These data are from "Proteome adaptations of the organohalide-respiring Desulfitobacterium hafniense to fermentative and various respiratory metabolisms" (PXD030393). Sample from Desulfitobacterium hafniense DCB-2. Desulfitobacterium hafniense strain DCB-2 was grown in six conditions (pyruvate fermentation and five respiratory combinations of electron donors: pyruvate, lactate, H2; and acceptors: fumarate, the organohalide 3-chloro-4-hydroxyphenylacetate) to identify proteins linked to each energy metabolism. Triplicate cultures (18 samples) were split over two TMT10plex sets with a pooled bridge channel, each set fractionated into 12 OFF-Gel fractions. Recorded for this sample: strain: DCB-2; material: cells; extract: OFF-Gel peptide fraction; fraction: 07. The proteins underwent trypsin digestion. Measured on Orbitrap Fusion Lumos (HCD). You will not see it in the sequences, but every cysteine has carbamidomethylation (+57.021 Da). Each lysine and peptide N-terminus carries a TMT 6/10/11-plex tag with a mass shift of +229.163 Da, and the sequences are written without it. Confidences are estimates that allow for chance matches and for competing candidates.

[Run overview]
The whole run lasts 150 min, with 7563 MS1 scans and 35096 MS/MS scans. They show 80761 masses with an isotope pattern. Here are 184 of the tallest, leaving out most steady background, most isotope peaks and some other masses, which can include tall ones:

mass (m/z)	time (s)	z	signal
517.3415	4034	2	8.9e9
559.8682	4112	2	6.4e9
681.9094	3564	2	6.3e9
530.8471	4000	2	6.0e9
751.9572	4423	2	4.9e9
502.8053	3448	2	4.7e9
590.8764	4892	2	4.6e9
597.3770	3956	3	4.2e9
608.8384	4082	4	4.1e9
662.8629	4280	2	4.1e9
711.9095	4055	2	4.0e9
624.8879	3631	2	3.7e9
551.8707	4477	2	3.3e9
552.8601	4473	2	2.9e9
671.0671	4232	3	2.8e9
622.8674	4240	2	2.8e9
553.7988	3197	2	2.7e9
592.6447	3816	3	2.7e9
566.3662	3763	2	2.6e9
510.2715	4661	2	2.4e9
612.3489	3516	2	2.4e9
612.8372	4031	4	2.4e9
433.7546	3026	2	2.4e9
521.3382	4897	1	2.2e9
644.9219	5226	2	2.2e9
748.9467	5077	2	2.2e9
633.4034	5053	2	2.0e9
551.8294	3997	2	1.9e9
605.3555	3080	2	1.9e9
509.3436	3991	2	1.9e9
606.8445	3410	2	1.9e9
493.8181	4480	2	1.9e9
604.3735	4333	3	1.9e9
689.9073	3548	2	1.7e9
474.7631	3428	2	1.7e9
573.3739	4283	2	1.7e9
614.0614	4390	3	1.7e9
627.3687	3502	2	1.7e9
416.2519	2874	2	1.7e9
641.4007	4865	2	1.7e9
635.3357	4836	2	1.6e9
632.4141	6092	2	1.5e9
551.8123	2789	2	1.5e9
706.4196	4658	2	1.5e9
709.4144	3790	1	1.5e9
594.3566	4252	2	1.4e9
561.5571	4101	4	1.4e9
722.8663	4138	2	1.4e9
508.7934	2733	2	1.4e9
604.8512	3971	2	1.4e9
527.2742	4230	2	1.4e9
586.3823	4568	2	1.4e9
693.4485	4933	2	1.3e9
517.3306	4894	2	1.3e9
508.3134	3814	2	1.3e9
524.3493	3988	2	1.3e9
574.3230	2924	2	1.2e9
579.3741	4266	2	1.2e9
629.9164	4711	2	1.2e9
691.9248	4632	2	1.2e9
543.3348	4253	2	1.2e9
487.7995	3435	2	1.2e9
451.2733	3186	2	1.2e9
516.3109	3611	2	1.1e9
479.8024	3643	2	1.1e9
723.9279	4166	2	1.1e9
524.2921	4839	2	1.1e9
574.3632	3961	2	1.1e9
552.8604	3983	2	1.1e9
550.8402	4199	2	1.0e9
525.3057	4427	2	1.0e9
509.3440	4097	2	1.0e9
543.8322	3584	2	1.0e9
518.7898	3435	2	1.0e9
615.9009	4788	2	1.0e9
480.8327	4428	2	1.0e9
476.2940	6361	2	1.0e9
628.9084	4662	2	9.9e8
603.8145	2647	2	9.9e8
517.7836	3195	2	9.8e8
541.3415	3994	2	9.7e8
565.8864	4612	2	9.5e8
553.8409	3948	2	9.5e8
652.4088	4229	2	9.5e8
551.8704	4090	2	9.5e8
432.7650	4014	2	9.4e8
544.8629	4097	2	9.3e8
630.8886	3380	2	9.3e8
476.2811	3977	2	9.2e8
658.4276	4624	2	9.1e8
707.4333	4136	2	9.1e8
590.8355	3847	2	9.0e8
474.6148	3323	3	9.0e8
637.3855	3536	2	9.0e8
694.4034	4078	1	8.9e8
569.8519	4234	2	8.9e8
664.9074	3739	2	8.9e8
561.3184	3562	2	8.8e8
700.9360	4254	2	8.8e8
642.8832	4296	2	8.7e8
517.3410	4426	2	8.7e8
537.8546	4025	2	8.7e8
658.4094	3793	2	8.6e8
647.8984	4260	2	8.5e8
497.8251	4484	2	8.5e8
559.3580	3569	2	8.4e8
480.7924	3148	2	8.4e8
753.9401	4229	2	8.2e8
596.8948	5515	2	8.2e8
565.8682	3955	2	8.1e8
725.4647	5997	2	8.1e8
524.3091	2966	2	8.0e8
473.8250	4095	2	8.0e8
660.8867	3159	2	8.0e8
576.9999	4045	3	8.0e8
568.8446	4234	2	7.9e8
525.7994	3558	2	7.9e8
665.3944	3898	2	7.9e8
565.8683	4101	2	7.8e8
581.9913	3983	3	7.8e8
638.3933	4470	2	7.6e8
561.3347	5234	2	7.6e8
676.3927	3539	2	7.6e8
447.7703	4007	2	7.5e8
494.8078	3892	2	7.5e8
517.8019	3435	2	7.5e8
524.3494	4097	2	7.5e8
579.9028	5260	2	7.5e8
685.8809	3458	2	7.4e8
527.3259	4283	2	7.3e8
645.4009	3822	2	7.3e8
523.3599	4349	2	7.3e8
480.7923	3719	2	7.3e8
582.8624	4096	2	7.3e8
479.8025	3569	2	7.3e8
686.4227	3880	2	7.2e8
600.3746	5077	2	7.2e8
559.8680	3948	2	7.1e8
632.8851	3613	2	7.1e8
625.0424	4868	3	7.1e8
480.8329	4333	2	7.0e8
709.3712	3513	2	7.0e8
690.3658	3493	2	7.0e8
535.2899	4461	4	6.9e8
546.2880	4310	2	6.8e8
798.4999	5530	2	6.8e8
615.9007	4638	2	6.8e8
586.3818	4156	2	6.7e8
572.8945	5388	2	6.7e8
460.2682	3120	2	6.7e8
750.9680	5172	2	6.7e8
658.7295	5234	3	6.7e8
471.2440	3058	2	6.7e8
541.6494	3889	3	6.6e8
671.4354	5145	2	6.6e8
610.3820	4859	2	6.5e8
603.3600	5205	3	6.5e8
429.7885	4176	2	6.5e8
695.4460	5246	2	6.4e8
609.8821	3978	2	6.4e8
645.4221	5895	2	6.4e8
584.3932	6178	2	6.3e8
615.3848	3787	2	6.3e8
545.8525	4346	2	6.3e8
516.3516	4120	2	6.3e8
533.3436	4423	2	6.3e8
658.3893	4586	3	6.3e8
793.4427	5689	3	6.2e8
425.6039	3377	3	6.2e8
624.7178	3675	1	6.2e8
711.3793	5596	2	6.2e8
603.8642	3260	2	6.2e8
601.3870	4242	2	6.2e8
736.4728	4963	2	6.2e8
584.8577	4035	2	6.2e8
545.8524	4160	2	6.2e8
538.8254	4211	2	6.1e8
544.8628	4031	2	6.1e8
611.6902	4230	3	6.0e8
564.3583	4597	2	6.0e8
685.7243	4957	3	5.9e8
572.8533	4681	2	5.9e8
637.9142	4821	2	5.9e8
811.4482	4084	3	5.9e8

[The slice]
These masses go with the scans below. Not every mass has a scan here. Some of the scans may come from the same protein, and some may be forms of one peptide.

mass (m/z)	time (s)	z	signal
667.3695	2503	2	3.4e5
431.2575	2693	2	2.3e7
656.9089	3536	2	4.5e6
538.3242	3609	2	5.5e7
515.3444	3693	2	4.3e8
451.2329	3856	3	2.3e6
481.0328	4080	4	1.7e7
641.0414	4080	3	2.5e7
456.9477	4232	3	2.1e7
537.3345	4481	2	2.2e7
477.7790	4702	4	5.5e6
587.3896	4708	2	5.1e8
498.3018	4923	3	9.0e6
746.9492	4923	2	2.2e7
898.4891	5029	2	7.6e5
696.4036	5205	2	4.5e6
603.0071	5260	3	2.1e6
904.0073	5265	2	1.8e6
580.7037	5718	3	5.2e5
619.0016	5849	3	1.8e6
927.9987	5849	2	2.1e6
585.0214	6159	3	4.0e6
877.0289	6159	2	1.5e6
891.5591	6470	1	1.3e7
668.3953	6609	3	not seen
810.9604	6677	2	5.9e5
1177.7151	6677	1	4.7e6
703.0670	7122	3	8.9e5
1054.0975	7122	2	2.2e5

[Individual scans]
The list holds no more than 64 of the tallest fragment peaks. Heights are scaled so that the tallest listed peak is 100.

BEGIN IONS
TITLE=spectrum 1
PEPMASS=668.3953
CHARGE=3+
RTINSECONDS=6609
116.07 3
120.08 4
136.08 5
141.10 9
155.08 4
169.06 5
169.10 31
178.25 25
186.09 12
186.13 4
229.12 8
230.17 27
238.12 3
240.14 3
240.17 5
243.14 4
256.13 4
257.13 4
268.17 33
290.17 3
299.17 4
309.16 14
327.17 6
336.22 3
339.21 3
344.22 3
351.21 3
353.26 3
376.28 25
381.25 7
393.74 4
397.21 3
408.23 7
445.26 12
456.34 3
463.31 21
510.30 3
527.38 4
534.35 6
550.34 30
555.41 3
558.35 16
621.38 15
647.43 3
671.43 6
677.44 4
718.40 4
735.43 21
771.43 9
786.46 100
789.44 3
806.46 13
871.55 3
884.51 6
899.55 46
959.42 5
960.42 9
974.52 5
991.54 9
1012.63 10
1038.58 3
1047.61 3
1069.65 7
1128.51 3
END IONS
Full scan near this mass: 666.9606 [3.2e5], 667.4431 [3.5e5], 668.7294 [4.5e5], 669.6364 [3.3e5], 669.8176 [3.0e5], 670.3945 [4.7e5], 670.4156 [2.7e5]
Ions assigned:
m/z 376.28: y1
m/z 463.31: y2
m/z 550.34: y3
m/z 621.38: y4
m/z 735.43: y5
m/z 806.46: y6
m/z 991.54: y8
m/z 344.22: b1
m/z 445.26: b2
m/z 558.35: b3
m/z 671.43: b4
m/z 786.46: b5
m/z 899.55: b6
m/z 1012.63: b7
m/z 1069.65: b8
m/z 718.40: y5-NH3
m/z 789.44: y6-NH3
m/z 974.52: y8-NH3
m/z 871.55: a6
m/z 186.09: int. GQ
m/z 229.12: int. LD
m/z 257.13: int. GQA
m/z 299.17: int. IGQ
m/z 230.17: cleaved tag
Candidates:
#1 NTLLDLIGQANASSK, high, 99%
From: TIGR02677 family protein (Dhaf_2033, B8FRF5)

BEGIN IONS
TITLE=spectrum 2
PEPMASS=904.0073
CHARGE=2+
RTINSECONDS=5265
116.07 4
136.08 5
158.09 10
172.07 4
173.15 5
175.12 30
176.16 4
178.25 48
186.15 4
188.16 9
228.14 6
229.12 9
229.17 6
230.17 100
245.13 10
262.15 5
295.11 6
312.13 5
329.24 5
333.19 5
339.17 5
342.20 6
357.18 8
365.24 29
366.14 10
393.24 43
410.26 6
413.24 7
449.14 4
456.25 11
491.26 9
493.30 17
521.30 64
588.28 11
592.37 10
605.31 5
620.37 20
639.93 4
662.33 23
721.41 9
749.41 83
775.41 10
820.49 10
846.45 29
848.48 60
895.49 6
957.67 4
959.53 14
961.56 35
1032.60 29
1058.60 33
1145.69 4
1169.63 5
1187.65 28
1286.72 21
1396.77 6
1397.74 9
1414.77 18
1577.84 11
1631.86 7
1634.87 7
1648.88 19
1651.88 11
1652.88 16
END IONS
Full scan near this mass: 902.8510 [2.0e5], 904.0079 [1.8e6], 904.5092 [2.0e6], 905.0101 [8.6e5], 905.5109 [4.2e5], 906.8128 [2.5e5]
Ions assigned:
m/z 175.12: y1
m/z 262.15: y2
m/z 333.19: y3
m/z 491.26: y5
m/z 605.31: y6
m/z 662.33: y7
m/z 775.41: y8
m/z 846.45: y9
m/z 959.53: y10
m/z 1058.60: y11
m/z 1187.65: y12
m/z 1286.72: y13
m/z 1414.77: y14
m/z 393.24: b1
m/z 521.30: b2
m/z 620.37: b3
m/z 749.41: b4
m/z 848.48: b5
m/z 961.56: b6
m/z 1032.60: b7
m/z 1145.69: b8
m/z 158.09: y1-NH3
m/z 245.13: y2-NH3
m/z 588.28: y6-NH3
m/z 1169.63: y12-H2O
m/z 1396.77: y14-H2O
m/z 1397.74: y14-NH3
m/z 365.24: a1
m/z 493.30: a2
m/z 592.37: a3
m/z 721.41: a4
m/z 820.49: a5
m/z 895.49: precursor-NH3 2+
m/z 172.07: int. GN
m/z 228.14: int. QV
m/z 229.12: int. VE
m/z 339.17: int. QVE-H2O
m/z 342.20: int. EVI
m/z 357.18: int. QVE
m/z 413.24: int. EVIA
m/z 456.25: int. QVEV
m/z 136.08: imm. Y
m/z 230.17: cleaved tag
Candidates:
#1 YQVEVIAIGNGTASR, high, 99%
From: RNA binding S1 domain protein (Dhaf_1388, B8G2C6)

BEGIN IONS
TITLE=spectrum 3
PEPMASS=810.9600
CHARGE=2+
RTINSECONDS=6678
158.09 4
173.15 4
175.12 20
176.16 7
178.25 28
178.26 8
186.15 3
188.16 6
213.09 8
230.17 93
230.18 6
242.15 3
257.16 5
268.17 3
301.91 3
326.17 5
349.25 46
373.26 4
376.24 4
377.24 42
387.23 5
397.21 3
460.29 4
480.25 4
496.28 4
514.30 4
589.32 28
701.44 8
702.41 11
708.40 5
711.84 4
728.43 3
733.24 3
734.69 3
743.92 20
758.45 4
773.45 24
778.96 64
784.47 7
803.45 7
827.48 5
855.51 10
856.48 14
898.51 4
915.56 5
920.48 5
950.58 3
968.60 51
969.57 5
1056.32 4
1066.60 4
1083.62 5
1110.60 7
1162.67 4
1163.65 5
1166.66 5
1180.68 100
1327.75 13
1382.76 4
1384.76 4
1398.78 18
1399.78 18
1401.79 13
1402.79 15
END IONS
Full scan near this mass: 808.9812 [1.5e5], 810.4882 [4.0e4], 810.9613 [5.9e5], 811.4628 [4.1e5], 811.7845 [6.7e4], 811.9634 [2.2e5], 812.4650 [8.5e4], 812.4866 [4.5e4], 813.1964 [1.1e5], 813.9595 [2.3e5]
Ions assigned:
m/z 175.12: y1
m/z 373.26: y3
m/z 460.29: y4
m/z 701.44: y6
m/z 377.24: b1
m/z 589.32: b3
m/z 702.41: b4
m/z 773.45: b5
m/z 920.48: b6
m/z 158.09: y1-NH3
m/z 257.16: y2-NH3
m/z 784.47: y7-CH4SO
m/z 855.51: y8-CH4SO
m/z 968.60: y9-CH4SO
m/z 1083.62: y10-CH4SO
m/z 1180.68: y11-CH4SO
m/z 856.48: b6-CH4SO
m/z 969.57: b7-CH4SO
m/z 349.25: a1
m/z 778.96: precursor-CH4SO 2+
m/z 326.17: int. PDL
m/z 397.21: int. PDLA
m/z 230.17: cleaved tag
Candidates:
#1 FPDLAM(ox)LQSVVR, high, 99%
From: ATPase (Dhaf_4450, B8FVQ3)

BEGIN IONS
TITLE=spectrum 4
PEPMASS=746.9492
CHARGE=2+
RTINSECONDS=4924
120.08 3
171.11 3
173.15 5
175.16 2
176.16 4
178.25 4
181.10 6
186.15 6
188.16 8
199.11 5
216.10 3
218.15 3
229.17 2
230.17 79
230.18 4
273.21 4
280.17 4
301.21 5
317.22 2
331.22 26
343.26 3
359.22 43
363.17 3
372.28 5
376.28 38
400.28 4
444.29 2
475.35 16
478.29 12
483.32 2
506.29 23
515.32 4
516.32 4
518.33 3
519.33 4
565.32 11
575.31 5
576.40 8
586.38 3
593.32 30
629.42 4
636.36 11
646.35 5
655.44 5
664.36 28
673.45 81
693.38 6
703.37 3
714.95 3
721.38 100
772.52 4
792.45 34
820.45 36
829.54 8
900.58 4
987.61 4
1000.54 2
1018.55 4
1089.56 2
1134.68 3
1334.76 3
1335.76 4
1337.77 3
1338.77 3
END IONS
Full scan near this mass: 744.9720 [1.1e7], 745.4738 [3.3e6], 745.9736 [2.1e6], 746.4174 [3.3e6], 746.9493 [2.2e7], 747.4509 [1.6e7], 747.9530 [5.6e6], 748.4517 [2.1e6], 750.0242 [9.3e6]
Ions assigned:
m/z 376.28: y1
m/z 475.35: y2
m/z 576.40: y3
m/z 673.45: y4
m/z 772.52: y5
m/z 829.54: y6
m/z 900.58: y7
m/z 987.61: y8
m/z 1134.68: y9
m/z 359.22: b1
m/z 506.29: b2
m/z 593.32: b3
m/z 664.36: b4
m/z 721.38: b5
m/z 820.45: b6
m/z 1018.55: b8
m/z 655.44: y4-H2O
m/z 575.31: b3-H2O
m/z 646.35: b4-H2O
m/z 703.37: b5-H2O
m/z 1000.54: b8-H2O
m/z 331.22: a1
m/z 478.29: a2
m/z 565.32: a3
m/z 636.36: a4
m/z 693.38: a5
m/z 792.45: a6
m/z 171.11: int. PT-CO
m/z 181.10: int. PT-H2O
m/z 199.11: int. PT
m/z 216.10: int. SAG
m/z 363.17: int. FSAG
m/z 120.08: imm. F
m/z 230.17: cleaved tag
Candidates:
#1 EFSAGVPTVK, high, 99%
From: RNA binding S1 domain protein (Dhaf_1388, B8G2C6)

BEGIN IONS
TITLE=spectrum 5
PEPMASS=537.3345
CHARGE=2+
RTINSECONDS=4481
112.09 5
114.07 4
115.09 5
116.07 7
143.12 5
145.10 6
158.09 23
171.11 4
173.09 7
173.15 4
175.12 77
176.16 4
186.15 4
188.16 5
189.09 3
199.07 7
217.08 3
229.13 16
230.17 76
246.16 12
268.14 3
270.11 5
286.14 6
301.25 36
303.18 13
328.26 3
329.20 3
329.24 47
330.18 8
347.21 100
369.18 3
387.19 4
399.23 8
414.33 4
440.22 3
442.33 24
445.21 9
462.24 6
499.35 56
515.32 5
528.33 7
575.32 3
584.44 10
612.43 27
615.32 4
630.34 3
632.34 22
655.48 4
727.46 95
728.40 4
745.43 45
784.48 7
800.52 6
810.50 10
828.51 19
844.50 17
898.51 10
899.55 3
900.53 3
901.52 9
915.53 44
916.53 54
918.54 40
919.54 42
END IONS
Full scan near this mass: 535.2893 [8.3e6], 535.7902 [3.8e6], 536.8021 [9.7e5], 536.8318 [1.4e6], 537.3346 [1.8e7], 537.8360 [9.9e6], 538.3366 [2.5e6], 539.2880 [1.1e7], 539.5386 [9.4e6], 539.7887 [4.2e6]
Ions assigned:
m/z 175.12: y1
m/z 246.16: y2
m/z 347.21: y3
m/z 462.24: y4
m/z 575.32: y5
m/z 632.34: y6
m/z 745.43: y7
m/z 329.24: b1
m/z 442.33: b2
m/z 499.35: b3
m/z 612.43: b4
m/z 727.46: b5
m/z 828.51: b6
m/z 899.55: b7
m/z 158.09: y1-NH3
m/z 229.13: y2-NH3
m/z 329.20: y3-H2O
m/z 330.18: y3-NH3
m/z 445.21: y4-NH3
m/z 615.32: y6-NH3
m/z 728.40: y7-NH3
m/z 810.50: b6-H2O
m/z 301.25: a1
m/z 414.33: a2
m/z 584.44: a4
m/z 800.52: a6
m/z 528.33: precursor-H2O 2+
m/z 143.12: int. LG-CO
m/z 145.10: int. TA-CO
m/z 171.11: int. LG
m/z 173.09: int. TA
m/z 189.09: int. DT-CO
m/z 199.07: int. DT-H2O
m/z 217.08: int. DT
m/z 286.14: int. GID
m/z 387.19: int. GIDT
m/z 399.23: int. LGID
m/z 112.09: imm. R-NH3
m/z 230.17: cleaved tag
Candidates:
#1 VLGIDTAR, high, 99%
From: RNA binding S1 domain protein (Dhaf_1388, B8G2C6)

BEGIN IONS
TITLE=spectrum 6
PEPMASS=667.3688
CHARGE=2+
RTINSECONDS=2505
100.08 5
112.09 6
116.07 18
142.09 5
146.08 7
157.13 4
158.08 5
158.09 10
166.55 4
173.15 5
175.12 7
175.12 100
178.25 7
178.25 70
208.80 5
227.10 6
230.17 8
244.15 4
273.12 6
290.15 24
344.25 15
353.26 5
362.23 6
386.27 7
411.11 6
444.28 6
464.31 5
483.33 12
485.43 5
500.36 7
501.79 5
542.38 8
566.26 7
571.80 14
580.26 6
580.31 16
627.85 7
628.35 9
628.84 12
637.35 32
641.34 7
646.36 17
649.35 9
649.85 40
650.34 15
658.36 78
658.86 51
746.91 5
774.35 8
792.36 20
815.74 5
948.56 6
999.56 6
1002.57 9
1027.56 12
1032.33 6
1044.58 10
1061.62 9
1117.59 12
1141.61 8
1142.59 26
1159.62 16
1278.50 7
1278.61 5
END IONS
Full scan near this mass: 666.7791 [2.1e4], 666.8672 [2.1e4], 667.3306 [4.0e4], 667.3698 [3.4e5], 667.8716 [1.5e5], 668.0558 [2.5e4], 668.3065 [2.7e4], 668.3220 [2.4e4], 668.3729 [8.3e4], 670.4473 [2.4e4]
Ions assigned:
m/z 175.12: y1
m/z 290.15: y2
m/z 566.26: y4
m/z 792.36: y6
m/z 386.27: b1
m/z 542.38: b2
m/z 1044.58: b6
m/z 1159.62: b7
m/z 580.31: b7 2+
m/z 158.09: y1-NH3
m/z 273.12: y2-NH3
m/z 774.35: y6-H2O
m/z 1027.56: b6-NH3
m/z 1141.61: b7-H2O
m/z 1142.59: b7-NH3
m/z 571.80: b7-NH3 2+
m/z 658.36: precursor-H2O 2+
m/z 658.86: precursor-NH3 2+
m/z 227.10: int. PE
m/z 112.09: imm. R-NH3
m/z 230.17: cleaved tag
Candidates:
#1 RRPEFEDR, fairly high, 90%
From: TIGR02677 family protein (Dhaf_2033, B8FRF5)

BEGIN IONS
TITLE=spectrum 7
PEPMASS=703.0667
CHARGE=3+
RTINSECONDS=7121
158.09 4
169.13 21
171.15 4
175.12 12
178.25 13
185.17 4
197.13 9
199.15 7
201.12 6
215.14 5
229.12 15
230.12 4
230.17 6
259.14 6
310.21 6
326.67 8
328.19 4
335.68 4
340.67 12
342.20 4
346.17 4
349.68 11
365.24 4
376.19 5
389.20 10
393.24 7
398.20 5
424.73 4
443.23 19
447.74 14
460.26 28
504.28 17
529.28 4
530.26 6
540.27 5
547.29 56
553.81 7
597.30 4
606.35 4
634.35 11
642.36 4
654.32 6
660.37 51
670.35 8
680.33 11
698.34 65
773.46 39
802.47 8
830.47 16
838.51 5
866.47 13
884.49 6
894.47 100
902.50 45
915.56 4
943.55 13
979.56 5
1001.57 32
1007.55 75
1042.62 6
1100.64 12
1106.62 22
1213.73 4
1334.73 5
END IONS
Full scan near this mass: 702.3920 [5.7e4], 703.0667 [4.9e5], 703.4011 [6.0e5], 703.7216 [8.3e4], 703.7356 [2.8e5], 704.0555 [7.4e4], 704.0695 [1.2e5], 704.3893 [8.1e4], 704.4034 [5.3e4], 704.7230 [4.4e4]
Ions assigned:
m/z 175.12: y1
m/z 460.26: y4
m/z 547.29: y5
m/z 660.37: y6
m/z 773.46: y7
m/z 902.50: y8
m/z 1001.57: y9
m/z 1100.64: y10
m/z 1213.73: y11
m/z 393.24: b1
m/z 540.27: b2
m/z 597.30: b3
m/z 698.34: b4
m/z 894.47: b6
m/z 1007.55: b7
m/z 1106.62: b8
m/z 1334.73: b10
m/z 158.09: y1-NH3
m/z 259.14: y2-NH3
m/z 346.17: y3-NH3
m/z 443.23: y4-NH3
m/z 529.28: y5-H2O
m/z 530.26: y5-NH3
m/z 642.36: y6-H2O
m/z 884.49: y8-H2O
m/z 634.35: b4-CH4SO
m/z 680.33: b4-H2O
m/z 830.47: b6-CH4SO
m/z 943.55: b7-CH4SO
m/z 1042.62: b8-CH4SO
m/z 365.24: a1
m/z 670.35: a4
m/z 866.47: a6
m/z 979.56: a7
m/z 169.13: int. PV-CO
m/z 171.15: int. VV-CO
m/z 197.13: int. PV
m/z 199.15: int. VV
m/z 201.12: int. LS
m/z 229.12: int. VE
m/z 310.21: int. PVL
m/z 328.19: int. VVE
m/z 342.20: int. VEI
m/z 230.17: cleaved tag
Candidates:
#1 YM(ox)GTPVLVVEILSPSTR, high, 99%
From: Prevent-host-death family protein (Dhaf_4056, B8FT50)

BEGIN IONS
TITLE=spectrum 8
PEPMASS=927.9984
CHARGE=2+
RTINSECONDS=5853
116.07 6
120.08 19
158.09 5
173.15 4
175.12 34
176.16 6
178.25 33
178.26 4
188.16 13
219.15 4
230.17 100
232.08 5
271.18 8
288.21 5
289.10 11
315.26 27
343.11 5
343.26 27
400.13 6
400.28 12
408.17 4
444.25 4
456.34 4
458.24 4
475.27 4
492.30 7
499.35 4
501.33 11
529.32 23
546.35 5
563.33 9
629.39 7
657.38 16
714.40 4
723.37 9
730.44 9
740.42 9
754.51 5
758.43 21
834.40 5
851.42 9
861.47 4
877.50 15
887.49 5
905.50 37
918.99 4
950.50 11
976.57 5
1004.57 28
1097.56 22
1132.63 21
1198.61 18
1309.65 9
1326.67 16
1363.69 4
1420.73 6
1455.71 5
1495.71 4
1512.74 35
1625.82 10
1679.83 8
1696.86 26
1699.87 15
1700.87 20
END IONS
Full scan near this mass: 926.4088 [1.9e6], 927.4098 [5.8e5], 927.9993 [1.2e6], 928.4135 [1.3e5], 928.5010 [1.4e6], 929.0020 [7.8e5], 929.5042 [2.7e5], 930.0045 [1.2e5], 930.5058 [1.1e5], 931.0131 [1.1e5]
Ions assigned:
m/z 175.12: y1
m/z 288.21: y2
m/z 492.30: y4
m/z 563.33: y5
m/z 723.37: y6
m/z 851.42: y7
m/z 950.50: y8
m/z 1097.56: y9
m/z 1198.61: y10
m/z 1326.67: y11
m/z 1455.71: y12
m/z 1512.74: y13
m/z 343.26: b1
m/z 400.28: b2
m/z 529.32: b3
m/z 657.38: b4
m/z 758.43: b5
m/z 905.50: b6
m/z 1004.57: b7
m/z 1132.63: b8
m/z 1363.69: b10
m/z 1420.73: b11
m/z 158.09: y1-NH3
m/z 271.18: y2-NH3
m/z 475.27: y4-NH3
m/z 834.40: y7-NH3
m/z 1309.65: y11-NH3
m/z 1495.71: y13-NH3
m/z 740.42: b5-H2O
m/z 887.49: b6-H2O
m/z 315.26: a1
m/z 501.33: a3
m/z 629.39: a4
m/z 730.44: a5
m/z 877.50: a6
m/z 976.57: a7
m/z 918.99: precursor-H2O 2+
m/z 232.08: int. CA
m/z 289.10: int. QC
m/z 120.08: imm. F
m/z 230.17: cleaved tag
Candidates:
#1 LGEQTFVQCAGFIR, high, 99%
From: RNA binding S1 domain protein (Dhaf_1388, B8G2C6)

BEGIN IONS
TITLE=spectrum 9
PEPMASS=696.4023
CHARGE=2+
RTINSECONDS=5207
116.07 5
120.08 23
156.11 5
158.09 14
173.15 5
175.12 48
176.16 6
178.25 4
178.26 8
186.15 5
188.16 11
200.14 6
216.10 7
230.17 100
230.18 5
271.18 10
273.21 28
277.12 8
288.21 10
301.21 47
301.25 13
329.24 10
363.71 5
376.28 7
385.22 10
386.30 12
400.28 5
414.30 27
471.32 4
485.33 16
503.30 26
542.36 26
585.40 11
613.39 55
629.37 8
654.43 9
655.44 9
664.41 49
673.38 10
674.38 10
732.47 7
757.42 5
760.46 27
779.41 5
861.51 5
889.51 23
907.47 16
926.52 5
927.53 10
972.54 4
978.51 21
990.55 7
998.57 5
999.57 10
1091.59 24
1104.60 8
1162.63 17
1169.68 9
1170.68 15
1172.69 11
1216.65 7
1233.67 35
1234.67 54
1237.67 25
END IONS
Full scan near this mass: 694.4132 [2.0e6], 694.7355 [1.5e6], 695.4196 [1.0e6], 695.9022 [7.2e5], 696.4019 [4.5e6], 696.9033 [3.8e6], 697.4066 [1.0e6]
Ions assigned:
m/z 175.12: y1
m/z 288.21: y2
m/z 503.30: y4
m/z 779.41: y6
m/z 907.47: y8
m/z 978.51: y9
m/z 1091.59: y10
m/z 301.21: b1
m/z 414.30: b2
m/z 485.33: b3
m/z 542.36: b4
m/z 613.39: b5
m/z 760.46: b6
m/z 889.51: b7
m/z 990.55: b8
m/z 1104.60: b9
m/z 158.09: y1-NH3
m/z 271.18: y2-NH3
m/z 385.22: y3-NH3
m/z 972.54: b8-H2O
m/z 273.21: a1
m/z 386.30: a2
m/z 585.40: a5
m/z 732.47: a6
m/z 861.51: a7
m/z 216.10: int. TN
m/z 277.12: int. FE
m/z 120.08: imm. F
m/z 230.17: cleaved tag
Candidates:
#1 ALAGAFETNLR, high, 99%
From: Peptidase M20 domain-containing protein 2 (Dhaf_0758, B8FW36)

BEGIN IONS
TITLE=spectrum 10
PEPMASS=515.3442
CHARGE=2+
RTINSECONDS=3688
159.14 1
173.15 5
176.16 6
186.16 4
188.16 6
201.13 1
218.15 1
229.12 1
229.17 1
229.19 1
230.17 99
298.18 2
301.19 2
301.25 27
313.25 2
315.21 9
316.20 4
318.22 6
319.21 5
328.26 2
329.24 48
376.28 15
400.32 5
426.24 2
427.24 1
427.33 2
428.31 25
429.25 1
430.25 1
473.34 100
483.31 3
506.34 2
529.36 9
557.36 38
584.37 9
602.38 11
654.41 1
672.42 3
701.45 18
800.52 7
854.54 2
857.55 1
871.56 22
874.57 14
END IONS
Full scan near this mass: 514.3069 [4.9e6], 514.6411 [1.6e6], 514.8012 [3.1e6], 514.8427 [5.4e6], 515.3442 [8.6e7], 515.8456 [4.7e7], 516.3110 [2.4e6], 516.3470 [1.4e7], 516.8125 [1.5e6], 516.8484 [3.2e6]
Ions assigned:
m/z 602.38: y5
m/z 701.45: y6
m/z 329.24: b1
m/z 428.31: b2
m/z 529.36: b3
m/z 584.37: y5-H2O
m/z 301.25: a1
m/z 400.32: a2
m/z 506.34: precursor-H2O 2+
m/z 230.17: cleaved tag
Candidates:
#1 VVTGIRR, very low, 30%
From: ATPase (Dhaf_4450, B8FVQ3), if the peptide is right

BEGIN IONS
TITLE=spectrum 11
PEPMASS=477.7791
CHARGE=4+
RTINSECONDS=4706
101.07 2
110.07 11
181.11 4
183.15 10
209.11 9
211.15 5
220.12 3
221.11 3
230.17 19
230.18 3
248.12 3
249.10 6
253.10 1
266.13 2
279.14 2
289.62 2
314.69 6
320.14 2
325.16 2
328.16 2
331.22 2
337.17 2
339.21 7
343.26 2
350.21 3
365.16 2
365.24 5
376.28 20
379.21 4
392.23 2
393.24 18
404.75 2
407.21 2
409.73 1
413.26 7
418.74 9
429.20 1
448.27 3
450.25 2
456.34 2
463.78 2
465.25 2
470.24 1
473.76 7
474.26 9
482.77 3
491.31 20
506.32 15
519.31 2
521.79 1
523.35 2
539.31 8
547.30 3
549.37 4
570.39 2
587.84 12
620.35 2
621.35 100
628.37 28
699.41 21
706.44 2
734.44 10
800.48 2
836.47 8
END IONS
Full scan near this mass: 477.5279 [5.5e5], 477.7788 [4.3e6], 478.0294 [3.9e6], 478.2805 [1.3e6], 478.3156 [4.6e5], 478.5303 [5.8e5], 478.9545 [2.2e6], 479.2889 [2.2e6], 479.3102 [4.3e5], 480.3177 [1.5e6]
Ions assigned:
m/z 376.28: y1
m/z 491.31: y2
m/z 628.37: y3
m/z 314.69: y3 2+
m/z 699.41: y4
m/z 350.21: y4 2+
m/z 836.47: y5
m/z 418.74: y5 2+
m/z 482.77: y6 2+
m/z 539.31: y7 2+
m/z 587.84: y8 2+
m/z 392.23: y8 3+
m/z 393.24: b1
m/z 506.32: b2
m/z 621.35: b3
m/z 734.44: b4
m/z 409.73: y5-H2O 2+
m/z 473.76: y6-H2O 2+
m/z 474.26: y6-NH3 2+
m/z 365.24: a1
m/z 706.44: a4
m/z 181.11: int. HA-CO
m/z 183.15: int. LP-CO
m/z 209.11: int. HA
m/z 211.15: int. LP
m/z 253.10: int. HD
m/z 266.13: int. QH
m/z 337.17: int. QHA
m/z 339.21: int. PLQ
m/z 379.21: int. LQH
m/z 450.25: int. LQHA
m/z 547.30: int. PLQHA
m/z 101.07: imm. Q
m/z 110.07: imm. H
m/z 230.17: cleaved tag
Candidates:
#1 YLDLPLQHAHDK, high, 99%
From: Ribosomal protein uS12 methylthiotransferase RimO (rimO, Q24W37)

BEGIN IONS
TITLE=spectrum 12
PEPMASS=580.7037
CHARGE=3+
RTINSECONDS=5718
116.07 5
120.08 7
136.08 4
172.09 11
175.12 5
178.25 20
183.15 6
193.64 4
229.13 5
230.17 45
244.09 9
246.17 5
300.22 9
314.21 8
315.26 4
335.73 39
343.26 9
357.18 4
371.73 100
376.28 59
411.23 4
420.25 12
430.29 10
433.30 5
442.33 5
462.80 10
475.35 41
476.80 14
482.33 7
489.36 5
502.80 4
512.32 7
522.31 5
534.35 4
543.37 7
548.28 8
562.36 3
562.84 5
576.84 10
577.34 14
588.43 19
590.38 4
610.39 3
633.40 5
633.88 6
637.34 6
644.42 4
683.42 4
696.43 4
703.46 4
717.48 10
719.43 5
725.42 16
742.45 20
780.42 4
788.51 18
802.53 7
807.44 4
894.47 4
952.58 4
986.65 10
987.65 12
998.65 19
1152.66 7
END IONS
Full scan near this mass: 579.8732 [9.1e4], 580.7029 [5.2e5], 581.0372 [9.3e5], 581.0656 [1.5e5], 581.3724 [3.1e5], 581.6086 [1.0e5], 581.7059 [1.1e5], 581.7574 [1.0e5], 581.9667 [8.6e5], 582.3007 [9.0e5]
Ions assigned:
m/z 376.28: y1
m/z 475.35: y2
m/z 588.43: y3
m/z 717.48: y4
m/z 788.51: y5
m/z 998.65: y7
m/z 193.64: b1 2+
m/z 314.21: b3 2+
m/z 742.45: b4
m/z 371.73: b4 2+
m/z 420.25: b5 2+
m/z 952.58: b6
m/z 476.80: b6 2+
m/z 512.32: b7 2+
m/z 1152.66: b8
m/z 576.84: b8 2+
m/z 482.33: b2-NH3
m/z 610.39: b3-NH3
m/z 725.42: b4-NH3
m/z 244.09: int. QD
m/z 357.18: int. LQD
m/z 411.23: int. PLAE
m/z 230.17: cleaved tag
m/z 577.34: b8 2+ 13C
Candidates:
#1 RLQDPLAELVK, high, 99%
From: RNA binding S1 domain protein (Dhaf_1388, B8G2C6)

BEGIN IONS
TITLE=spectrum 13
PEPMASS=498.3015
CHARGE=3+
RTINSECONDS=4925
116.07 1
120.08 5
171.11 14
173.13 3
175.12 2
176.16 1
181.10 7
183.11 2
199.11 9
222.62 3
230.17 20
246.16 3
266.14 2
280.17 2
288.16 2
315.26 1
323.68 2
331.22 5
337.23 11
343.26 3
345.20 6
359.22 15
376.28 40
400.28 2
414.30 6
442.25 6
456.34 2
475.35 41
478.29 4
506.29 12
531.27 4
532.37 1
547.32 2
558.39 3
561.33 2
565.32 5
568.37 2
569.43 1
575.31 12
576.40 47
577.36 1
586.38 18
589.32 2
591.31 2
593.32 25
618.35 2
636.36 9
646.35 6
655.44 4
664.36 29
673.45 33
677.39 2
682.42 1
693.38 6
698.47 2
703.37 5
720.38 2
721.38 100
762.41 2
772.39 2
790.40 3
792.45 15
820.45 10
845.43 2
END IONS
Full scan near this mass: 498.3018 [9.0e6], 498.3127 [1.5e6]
Same neutral mass as scan 4, at another charge and at about the same time. Recurring here: that scan's b3, b4, b5, b6, y1, y2, y3 and y4.
Ions assigned:
m/z 376.28: y1
m/z 475.35: y2
m/z 576.40: y3
m/z 673.45: y4
m/z 337.23: y4 2+
m/z 359.22: b1
m/z 506.29: b2
m/z 593.32: b3
m/z 664.36: b4
m/z 721.38: b5
m/z 820.45: b6
m/z 558.39: y3-H2O
m/z 655.44: y4-H2O
m/z 575.31: b3-H2O
m/z 646.35: b4-H2O
m/z 703.37: b5-H2O
m/z 331.22: a1
m/z 478.29: a2
m/z 565.32: a3
m/z 636.36: a4
m/z 693.38: a5
m/z 792.45: a6
m/z 171.11: int. PT-CO
m/z 181.10: int. PT-H2O
m/z 199.11: int. PT
m/z 120.08: imm. F
m/z 230.17: cleaved tag
Candidates:
#1 EFSAGVPTVK, high, 99%
From: RNA binding S1 domain protein (Dhaf_1388, B8G2C6)

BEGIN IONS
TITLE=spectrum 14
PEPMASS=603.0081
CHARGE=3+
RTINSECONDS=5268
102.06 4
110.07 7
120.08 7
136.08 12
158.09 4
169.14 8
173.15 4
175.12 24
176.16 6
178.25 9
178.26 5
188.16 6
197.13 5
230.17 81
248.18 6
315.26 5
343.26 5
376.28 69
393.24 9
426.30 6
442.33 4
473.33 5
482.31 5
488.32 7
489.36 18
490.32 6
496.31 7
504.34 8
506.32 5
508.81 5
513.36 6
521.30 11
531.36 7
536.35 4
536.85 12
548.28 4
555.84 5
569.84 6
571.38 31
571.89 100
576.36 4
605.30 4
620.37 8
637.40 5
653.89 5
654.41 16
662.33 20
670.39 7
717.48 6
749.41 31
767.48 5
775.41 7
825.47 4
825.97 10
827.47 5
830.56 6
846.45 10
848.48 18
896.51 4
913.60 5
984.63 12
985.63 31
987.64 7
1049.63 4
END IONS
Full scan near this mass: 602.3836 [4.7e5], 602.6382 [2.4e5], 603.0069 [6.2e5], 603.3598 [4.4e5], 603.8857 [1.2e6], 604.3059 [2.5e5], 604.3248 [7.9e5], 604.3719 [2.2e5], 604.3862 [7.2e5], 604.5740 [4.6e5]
Same neutral mass as scan 2, in a different charge state and at about the same time. Shared peaks include scan 2's b3, b4, b5, y1, y6, y7, y8 and y9.
Ions assigned:
m/z 175.12: y1
m/z 605.30: y6
m/z 662.33: y7
m/z 775.41: y8
m/z 846.45: y9
m/z 393.24: b1
m/z 521.30: b2
m/z 620.37: b3
m/z 749.41: b4
m/z 848.48: b5
m/z 158.09: y1-NH3
m/z 102.06: imm. E
m/z 136.08: imm. Y
m/z 230.17: cleaved tag
Candidates:
#1 YQVEVIAIGNGTASR, high, 99%
From: RNA binding S1 domain protein (Dhaf_1388, B8G2C6)

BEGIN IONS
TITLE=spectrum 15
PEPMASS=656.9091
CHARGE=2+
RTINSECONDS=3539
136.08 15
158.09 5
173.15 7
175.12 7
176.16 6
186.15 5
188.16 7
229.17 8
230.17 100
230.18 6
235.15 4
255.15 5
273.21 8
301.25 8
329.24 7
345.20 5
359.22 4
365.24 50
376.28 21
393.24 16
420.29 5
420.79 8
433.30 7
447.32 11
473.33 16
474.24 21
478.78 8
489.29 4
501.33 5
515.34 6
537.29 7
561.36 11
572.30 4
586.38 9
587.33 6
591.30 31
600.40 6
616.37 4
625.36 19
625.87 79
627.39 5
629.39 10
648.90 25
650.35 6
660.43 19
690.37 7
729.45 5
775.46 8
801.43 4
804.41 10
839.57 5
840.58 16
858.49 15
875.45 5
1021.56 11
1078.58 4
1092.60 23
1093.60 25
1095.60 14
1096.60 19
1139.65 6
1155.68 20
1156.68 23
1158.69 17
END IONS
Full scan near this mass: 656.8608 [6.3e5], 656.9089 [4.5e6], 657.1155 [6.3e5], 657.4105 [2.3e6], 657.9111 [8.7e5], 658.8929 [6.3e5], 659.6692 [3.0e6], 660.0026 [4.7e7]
Ions assigned:
m/z 376.28: y1
m/z 473.33: y2
m/z 839.57: y5
m/z 420.29: y5 2+
m/z 359.22: b1
m/z 474.24: b2
m/z 587.33: b3
m/z 230.17: cleaved tag
Candidates:
#1 EDLPRPK, fairly high, 90%
From: RNA binding S1 domain protein (Dhaf_1388, B8G2C6)

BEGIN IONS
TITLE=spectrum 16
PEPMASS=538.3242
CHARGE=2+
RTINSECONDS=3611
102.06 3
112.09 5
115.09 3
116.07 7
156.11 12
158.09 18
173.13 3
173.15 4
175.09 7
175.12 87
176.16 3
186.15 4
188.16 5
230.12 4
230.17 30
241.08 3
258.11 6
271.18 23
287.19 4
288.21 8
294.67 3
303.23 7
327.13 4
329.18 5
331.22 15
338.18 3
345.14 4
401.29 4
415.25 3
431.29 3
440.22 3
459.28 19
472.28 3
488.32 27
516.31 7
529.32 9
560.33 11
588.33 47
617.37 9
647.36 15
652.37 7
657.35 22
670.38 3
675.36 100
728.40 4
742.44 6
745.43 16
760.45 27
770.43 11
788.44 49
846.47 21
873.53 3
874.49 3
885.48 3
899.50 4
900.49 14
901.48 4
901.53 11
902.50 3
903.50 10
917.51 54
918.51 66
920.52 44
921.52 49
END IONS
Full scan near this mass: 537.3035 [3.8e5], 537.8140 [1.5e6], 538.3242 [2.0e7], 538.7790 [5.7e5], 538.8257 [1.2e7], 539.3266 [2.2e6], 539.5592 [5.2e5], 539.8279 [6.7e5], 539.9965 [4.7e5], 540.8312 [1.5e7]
Ions assigned:
m/z 175.12: y1
m/z 288.21: y2
m/z 401.29: y3
m/z 488.32: y4
m/z 617.37: y5
m/z 745.43: y6
m/z 331.22: b1
m/z 459.28: b2
m/z 588.33: b3
m/z 675.36: b4
m/z 788.44: b5
m/z 901.53: b6
m/z 158.09: y1-NH3
m/z 271.18: y2-NH3
m/z 728.40: y6-NH3
m/z 657.35: b4-H2O
m/z 770.43: b5-H2O
m/z 303.23: a1
m/z 431.29: a2
m/z 560.33: a3
m/z 647.36: a4
m/z 760.45: a5
m/z 873.53: a6
m/z 529.32: precursor-H2O 2+
m/z 230.12: int. QE-CO
m/z 258.11: int. QE
m/z 327.13: int. QES-H2O
m/z 345.14: int. QES
m/z 102.06: imm. E
m/z 112.09: imm. R-NH3
m/z 230.17: cleaved tag
Candidates:
#1 TQESILR, high, 99%
From: Ribosomal protein uS12 methylthiotransferase RimO (rimO, Q24W37)

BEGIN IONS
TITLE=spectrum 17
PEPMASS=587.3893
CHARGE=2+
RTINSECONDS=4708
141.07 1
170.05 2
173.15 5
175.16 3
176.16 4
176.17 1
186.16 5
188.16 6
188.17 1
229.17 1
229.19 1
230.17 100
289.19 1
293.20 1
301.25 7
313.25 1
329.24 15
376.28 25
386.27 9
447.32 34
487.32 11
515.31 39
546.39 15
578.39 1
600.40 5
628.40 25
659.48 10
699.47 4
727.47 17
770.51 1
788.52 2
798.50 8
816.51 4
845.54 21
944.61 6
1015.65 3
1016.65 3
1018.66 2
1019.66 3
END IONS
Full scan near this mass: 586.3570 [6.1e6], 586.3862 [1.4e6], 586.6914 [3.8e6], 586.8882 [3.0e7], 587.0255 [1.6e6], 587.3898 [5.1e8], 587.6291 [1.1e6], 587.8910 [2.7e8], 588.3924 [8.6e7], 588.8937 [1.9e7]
Ions assigned:
m/z 376.28: y1
m/z 447.32: y2
m/z 546.39: y3
m/z 659.48: y4
m/z 788.52: y5
m/z 845.54: y6
m/z 329.24: b1
m/z 386.27: b2
m/z 515.31: b3
m/z 628.40: b4
m/z 727.47: b5
m/z 798.50: b6
m/z 770.51: y5-H2O
m/z 301.25: a1
m/z 487.32: a3
m/z 600.40: a4
m/z 699.47: a5
m/z 578.39: precursor-H2O 2+
m/z 230.17: cleaved tag
Candidates:
#1 VGELVAK, high, 99%
From: Large ribosomal subunit protein uL18 (rplR, B8G1Y2)

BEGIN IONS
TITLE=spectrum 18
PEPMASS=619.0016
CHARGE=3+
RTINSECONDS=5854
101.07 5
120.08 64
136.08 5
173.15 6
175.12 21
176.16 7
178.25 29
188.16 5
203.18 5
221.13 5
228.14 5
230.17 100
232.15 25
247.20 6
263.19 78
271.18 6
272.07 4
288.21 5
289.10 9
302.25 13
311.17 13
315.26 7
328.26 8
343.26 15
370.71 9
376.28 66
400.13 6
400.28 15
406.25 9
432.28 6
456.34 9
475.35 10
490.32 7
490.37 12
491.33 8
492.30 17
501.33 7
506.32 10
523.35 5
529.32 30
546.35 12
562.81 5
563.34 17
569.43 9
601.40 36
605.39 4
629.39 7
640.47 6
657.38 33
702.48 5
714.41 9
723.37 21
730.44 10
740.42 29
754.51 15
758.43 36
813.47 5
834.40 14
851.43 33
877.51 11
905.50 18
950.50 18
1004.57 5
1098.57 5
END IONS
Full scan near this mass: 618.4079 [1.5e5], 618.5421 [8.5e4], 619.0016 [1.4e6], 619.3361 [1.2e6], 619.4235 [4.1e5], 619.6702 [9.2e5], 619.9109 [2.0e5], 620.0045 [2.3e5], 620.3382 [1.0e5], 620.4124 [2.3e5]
The same neutral mass as scan 8, in a different charge state and at about the same time. Recurring here: that scan's b7, y1, y2, y4, y5, y6, y7 and y8.
Ions assigned:
m/z 175.12: y1
m/z 288.21: y2
m/z 492.30: y4
m/z 563.34: y5
m/z 723.37: y6
m/z 851.43: y7
m/z 950.50: y8
m/z 343.26: b1
m/z 400.28: b2
m/z 529.32: b3
m/z 657.38: b4
m/z 758.43: b5
m/z 905.50: b6
m/z 1004.57: b7
m/z 271.18: y2-NH3
m/z 834.40: y7-NH3
m/z 740.42: b5-H2O
m/z 315.26: a1
m/z 501.33: a3
m/z 629.39: a4
m/z 730.44: a5
m/z 877.51: a6
m/z 289.10: int. CAG
m/z 101.07: imm. Q
m/z 120.08: imm. F
m/z 230.17: cleaved tag
Candidates:
#1 LGEQTFVQCAGFIR, high, 99%
From: RNA binding S1 domain protein (Dhaf_1388, B8G2C6)

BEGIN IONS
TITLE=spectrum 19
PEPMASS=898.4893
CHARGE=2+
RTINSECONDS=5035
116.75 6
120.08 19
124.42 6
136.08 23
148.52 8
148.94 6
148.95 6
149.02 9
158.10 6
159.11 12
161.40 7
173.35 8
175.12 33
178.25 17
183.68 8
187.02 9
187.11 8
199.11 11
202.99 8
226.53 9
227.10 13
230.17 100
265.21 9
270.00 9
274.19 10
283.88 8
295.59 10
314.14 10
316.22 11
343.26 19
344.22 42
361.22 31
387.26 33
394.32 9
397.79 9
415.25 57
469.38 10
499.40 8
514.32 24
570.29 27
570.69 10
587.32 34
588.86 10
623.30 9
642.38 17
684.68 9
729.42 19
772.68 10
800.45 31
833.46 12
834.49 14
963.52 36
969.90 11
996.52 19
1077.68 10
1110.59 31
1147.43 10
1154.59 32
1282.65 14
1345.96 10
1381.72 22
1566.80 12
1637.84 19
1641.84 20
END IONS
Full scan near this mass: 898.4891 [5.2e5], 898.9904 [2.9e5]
Ions assigned:
m/z 175.12: y1
m/z 274.19: y2
m/z 361.22: y3
m/z 587.32: y5
m/z 833.46: y7
m/z 996.52: y8
m/z 1154.59: y10
m/z 1282.65: y11
m/z 1381.72: y12
m/z 344.22: b1
m/z 415.25: b2
m/z 514.32: b3
m/z 642.38: b4
m/z 729.42: b5
m/z 800.45: b6
m/z 963.52: b7
m/z 1110.59: b8
m/z 570.29: y5-NH3
m/z 316.22: a1
m/z 387.26: a2
m/z 159.11: int. SV-CO
m/z 187.11: int. SV
m/z 199.11: int. PE-CO
m/z 227.10: int. PE
m/z 314.14: int. PES
m/z 120.08: imm. F
m/z 136.08: imm. Y
m/z 230.17: cleaved tag
Candidates:
#1 NAVQSAYFVPESVR, high, 99%
From: Uncharacterized protein (Dhaf_0561, B8FUY2)

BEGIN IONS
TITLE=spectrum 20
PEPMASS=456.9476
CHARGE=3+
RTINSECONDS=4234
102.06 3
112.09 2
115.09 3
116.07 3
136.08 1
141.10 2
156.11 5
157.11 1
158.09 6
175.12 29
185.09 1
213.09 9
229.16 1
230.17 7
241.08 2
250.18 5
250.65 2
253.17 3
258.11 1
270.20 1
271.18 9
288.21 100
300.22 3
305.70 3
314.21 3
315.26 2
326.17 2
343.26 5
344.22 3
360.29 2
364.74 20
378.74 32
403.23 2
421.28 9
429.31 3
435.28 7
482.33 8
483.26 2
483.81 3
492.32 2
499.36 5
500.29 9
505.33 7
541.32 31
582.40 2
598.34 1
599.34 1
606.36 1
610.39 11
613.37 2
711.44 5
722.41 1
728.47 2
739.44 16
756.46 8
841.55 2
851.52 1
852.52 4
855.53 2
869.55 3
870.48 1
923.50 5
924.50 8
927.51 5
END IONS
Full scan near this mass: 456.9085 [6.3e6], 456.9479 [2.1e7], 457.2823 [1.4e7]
Ions assigned:
m/z 175.12: y1
m/z 288.21: y2
m/z 403.23: y3
m/z 500.29: y4
m/z 250.65: y4 2+
m/z 613.37: y5
m/z 870.48: y7
m/z 343.26: b1
m/z 499.36: b2
m/z 250.18: b2 2+
m/z 314.21: b3 2+
m/z 756.46: b4
m/z 378.74: b4 2+
m/z 869.55: b5
m/z 435.28: b5 2+
m/z 483.81: b6 2+
m/z 541.32: b7 2+
m/z 157.11: y1-H2O
m/z 158.09: y1-NH3
m/z 270.20: y2-H2O
m/z 271.18: y2-NH3
m/z 483.26: y4-NH3
m/z 482.33: b2-NH3
m/z 610.39: b3-NH3
m/z 305.70: b3-NH3 2+
m/z 739.44: b4-NH3
m/z 852.52: b5-NH3
m/z 315.26: a1
m/z 728.47: a4
m/z 841.55: a5
m/z 185.09: int. PD-CO
m/z 213.09: int. PD
m/z 258.11: int. QE
m/z 326.17: int. IPD
m/z 102.06: imm. E
m/z 112.09: imm. R-NH3
m/z 230.17: cleaved tag
Candidates:
#1 LRQEIPDIR, high, 99%
From: Ribosomal protein uS12 methylthiotransferase RimO (rimO, Q24W37)

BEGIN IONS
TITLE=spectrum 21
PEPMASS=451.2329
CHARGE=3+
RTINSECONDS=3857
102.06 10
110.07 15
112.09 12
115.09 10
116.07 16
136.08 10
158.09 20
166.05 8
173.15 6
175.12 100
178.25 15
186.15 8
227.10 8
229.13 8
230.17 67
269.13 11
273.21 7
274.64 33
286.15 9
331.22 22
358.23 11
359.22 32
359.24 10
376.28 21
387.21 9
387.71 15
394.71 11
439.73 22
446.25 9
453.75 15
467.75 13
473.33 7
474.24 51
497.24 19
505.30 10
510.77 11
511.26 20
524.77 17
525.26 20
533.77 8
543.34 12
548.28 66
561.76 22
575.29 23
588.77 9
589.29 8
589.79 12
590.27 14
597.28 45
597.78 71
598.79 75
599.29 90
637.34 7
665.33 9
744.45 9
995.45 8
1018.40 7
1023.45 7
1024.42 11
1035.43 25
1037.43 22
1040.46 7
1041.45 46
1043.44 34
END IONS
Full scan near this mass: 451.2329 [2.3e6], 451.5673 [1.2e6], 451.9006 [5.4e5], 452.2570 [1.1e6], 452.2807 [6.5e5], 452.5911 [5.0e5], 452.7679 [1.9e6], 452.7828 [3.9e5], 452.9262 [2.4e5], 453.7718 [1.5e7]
Ions assigned: none made
Candidates: no confident match

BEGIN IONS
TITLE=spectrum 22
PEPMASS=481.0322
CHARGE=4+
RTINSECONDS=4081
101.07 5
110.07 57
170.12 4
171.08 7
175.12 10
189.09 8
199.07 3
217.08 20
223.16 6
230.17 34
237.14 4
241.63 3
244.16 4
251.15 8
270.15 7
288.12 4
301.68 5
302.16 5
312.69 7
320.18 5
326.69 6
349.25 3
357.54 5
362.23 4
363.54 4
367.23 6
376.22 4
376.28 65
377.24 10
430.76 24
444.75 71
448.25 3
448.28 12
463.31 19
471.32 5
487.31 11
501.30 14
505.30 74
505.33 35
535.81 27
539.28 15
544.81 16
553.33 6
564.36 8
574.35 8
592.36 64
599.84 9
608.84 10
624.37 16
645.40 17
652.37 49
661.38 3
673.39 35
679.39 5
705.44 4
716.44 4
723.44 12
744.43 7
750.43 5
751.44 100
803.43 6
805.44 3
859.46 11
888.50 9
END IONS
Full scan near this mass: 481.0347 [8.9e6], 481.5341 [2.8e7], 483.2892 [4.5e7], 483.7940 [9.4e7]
Ions assigned:
m/z 376.28: y1
m/z 505.33: y2
m/z 592.36: y3
m/z 705.44: y4
m/z 367.23: b1
m/z 241.63: b2 2+
m/z 539.28: b3
m/z 270.15: b3 2+
m/z 652.37: b4
m/z 326.69: b4 2+
m/z 751.44: b5
m/z 376.22: b5 2+
m/z 888.50: b6
m/z 444.75: b6 2+
m/z 501.30: b7 2+
m/z 544.81: b8 2+
m/z 363.54: b8 3+
m/z 608.84: b9 2+
m/z 487.31: y2-H2O
m/z 244.16: y2-H2O 2+
m/z 574.35: y3-H2O
m/z 535.81: b8-H2O 2+
m/z 599.84: b9-H2O 2+
m/z 624.37: a4
m/z 723.44: a5
m/z 189.09: int. SE-CO
m/z 199.07: int. SE-H2O
m/z 217.08: int. SE
m/z 223.16: int. HI-CO
m/z 237.14: int. VH
m/z 251.15: int. HI
m/z 101.07: imm. Q
m/z 110.07: imm. H
m/z 230.17: cleaved tag
Candidates:
#1 HDGLVHISQISEK, high, 99%
From: RNA binding S1 domain protein (Dhaf_1388, B8G2C6)

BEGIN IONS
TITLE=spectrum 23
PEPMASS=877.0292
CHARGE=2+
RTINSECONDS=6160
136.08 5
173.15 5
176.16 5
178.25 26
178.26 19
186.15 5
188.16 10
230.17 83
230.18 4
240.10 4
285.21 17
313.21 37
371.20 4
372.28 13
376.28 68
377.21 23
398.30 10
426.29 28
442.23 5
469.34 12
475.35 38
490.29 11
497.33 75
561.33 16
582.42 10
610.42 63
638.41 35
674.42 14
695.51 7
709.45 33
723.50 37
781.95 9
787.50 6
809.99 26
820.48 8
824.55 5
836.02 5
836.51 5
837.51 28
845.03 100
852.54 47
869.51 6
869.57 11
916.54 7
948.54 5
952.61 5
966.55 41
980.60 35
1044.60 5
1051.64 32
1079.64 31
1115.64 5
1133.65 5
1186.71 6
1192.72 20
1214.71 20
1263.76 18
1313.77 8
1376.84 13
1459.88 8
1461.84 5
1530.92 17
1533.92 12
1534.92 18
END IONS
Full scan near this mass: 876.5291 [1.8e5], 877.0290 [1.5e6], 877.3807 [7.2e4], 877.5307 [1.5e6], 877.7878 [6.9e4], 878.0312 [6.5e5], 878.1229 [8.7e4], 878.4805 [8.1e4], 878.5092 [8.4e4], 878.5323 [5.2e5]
Ions assigned:
m/z 376.28: y1
m/z 475.35: y2
m/z 638.41: y3
m/z 709.45: y4
m/z 837.51: y5
m/z 966.55: y6
m/z 1079.64: y7
m/z 1192.72: y8
m/z 1263.76: y9
m/z 1376.84: y10
m/z 377.21: b1
m/z 490.29: b2
m/z 561.33: b3
m/z 674.42: b4
m/z 787.50: b5
m/z 916.54: b6
m/z 1044.60: b7
m/z 1115.64: b8
m/z 820.48: y5-NH3
m/z 948.54: y6-H2O
m/z 426.29: b2-CH4SO
m/z 497.33: b3-CH4SO
m/z 610.42: b4-CH4SO
m/z 723.50: b5-CH4SO
m/z 852.54: b6-CH4SO
m/z 980.60: b7-CH4SO
m/z 1051.64: b8-CH4SO
m/z 1214.71: b9-CH4SO
m/z 1313.77: b10-CH4SO
m/z 845.03: precursor-CH4SO 2+
m/z 371.20: int. LEQ
m/z 442.23: int. LEQA
m/z 136.08: imm. Y
m/z 230.17: cleaved tag
Candidates:
#1 M(ox)LALLEQAYVK, high, 99%
From: RNA binding S1 domain protein (Dhaf_1388, B8G2C6)

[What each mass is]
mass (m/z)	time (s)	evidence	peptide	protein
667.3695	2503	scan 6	RRPEFEDR	TIGR02677 family protein (B8FRF5)
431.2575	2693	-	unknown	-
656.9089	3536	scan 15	EDLPRPK	RNA binding S1 domain protein (B8G2C6)
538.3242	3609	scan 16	TQESILR	rimO
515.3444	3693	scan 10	VVTGIRR (only a guess)	ATPase (B8FVQ3), if the peptide is right
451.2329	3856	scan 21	unknown	-
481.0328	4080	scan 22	HDGLVHISQISEK	RNA binding S1 domain protein (B8G2C6)
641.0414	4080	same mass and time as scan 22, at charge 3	HDGLVHISQISEK	RNA binding S1 domain protein (B8G2C6)
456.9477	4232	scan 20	LRQEIPDIR	rimO
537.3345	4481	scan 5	VLGIDTAR	RNA binding S1 domain protein (B8G2C6)
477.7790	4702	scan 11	YLDLPLQHAHDK	rimO
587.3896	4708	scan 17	VGELVAK	rplR
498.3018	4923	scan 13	EFSAGVPTVK	RNA binding S1 domain protein (B8G2C6)
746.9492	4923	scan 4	EFSAGVPTVK	RNA binding S1 domain protein (B8G2C6)
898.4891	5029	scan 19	NAVQSAYFVPESVR	Uncharacterized protein (B8FUY2)
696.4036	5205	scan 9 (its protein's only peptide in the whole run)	ALAGAFETNLR	Peptidase M20 domain-containing protein 2 (B8FW36) (rests on one peptide)
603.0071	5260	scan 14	YQVEVIAIGNGTASR	RNA binding S1 domain protein (B8G2C6)
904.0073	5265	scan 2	YQVEVIAIGNGTASR	RNA binding S1 domain protein (B8G2C6)
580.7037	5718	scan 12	RLQDPLAELVK	RNA binding S1 domain protein (B8G2C6)
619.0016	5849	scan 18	LGEQTFVQCAGFIR	RNA binding S1 domain protein (B8G2C6)
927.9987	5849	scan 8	LGEQTFVQCAGFIR	RNA binding S1 domain protein (B8G2C6)
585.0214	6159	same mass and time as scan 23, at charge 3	M(ox)LALLEQAYVK	RNA binding S1 domain protein (B8G2C6)
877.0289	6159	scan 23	M(ox)LALLEQAYVK	RNA binding S1 domain protein (B8G2C6)
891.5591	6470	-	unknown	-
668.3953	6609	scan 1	NTLLDLIGQANASSK	TIGR02677 family protein (B8FRF5)
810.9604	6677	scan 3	FPDLAM(ox)LQSVVR	ATPase (B8FVQ3)
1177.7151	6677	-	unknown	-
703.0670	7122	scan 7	YM(ox)GTPVLVVEILSPSTR	Prevent-host-death family protein (B8FT50)
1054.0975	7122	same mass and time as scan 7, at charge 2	YM(ox)GTPVLVVEILSPSTR	Prevent-host-death family protein (B8FT50)

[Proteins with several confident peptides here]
- Scans 1 and 6: 2 peptides of TIGR02677 family protein (Dhaf_2033, B8FRF5). These scans cover residues 53-60 and 440-454 of its 499 residues.
- Scans 2, 4, 5, 8, 12, 13, 14, 15, 18, 22 and 23: 8 peptides of RNA binding S1 domain protein (Dhaf_1388, B8G2C6). These scans cover residues 242-252, 365-379, 435-445, 528-541, 598-607, 622-628, 665-677 and 696-703 of its 721 residues.
- Scans 11, 16 and 20: 3 peptides of Ribosomal protein uS12 methylthiotransferase RimO (rimO, Q24W37). These scans cover residues 179-185, 261-272 and 293-301 of its 445 residues.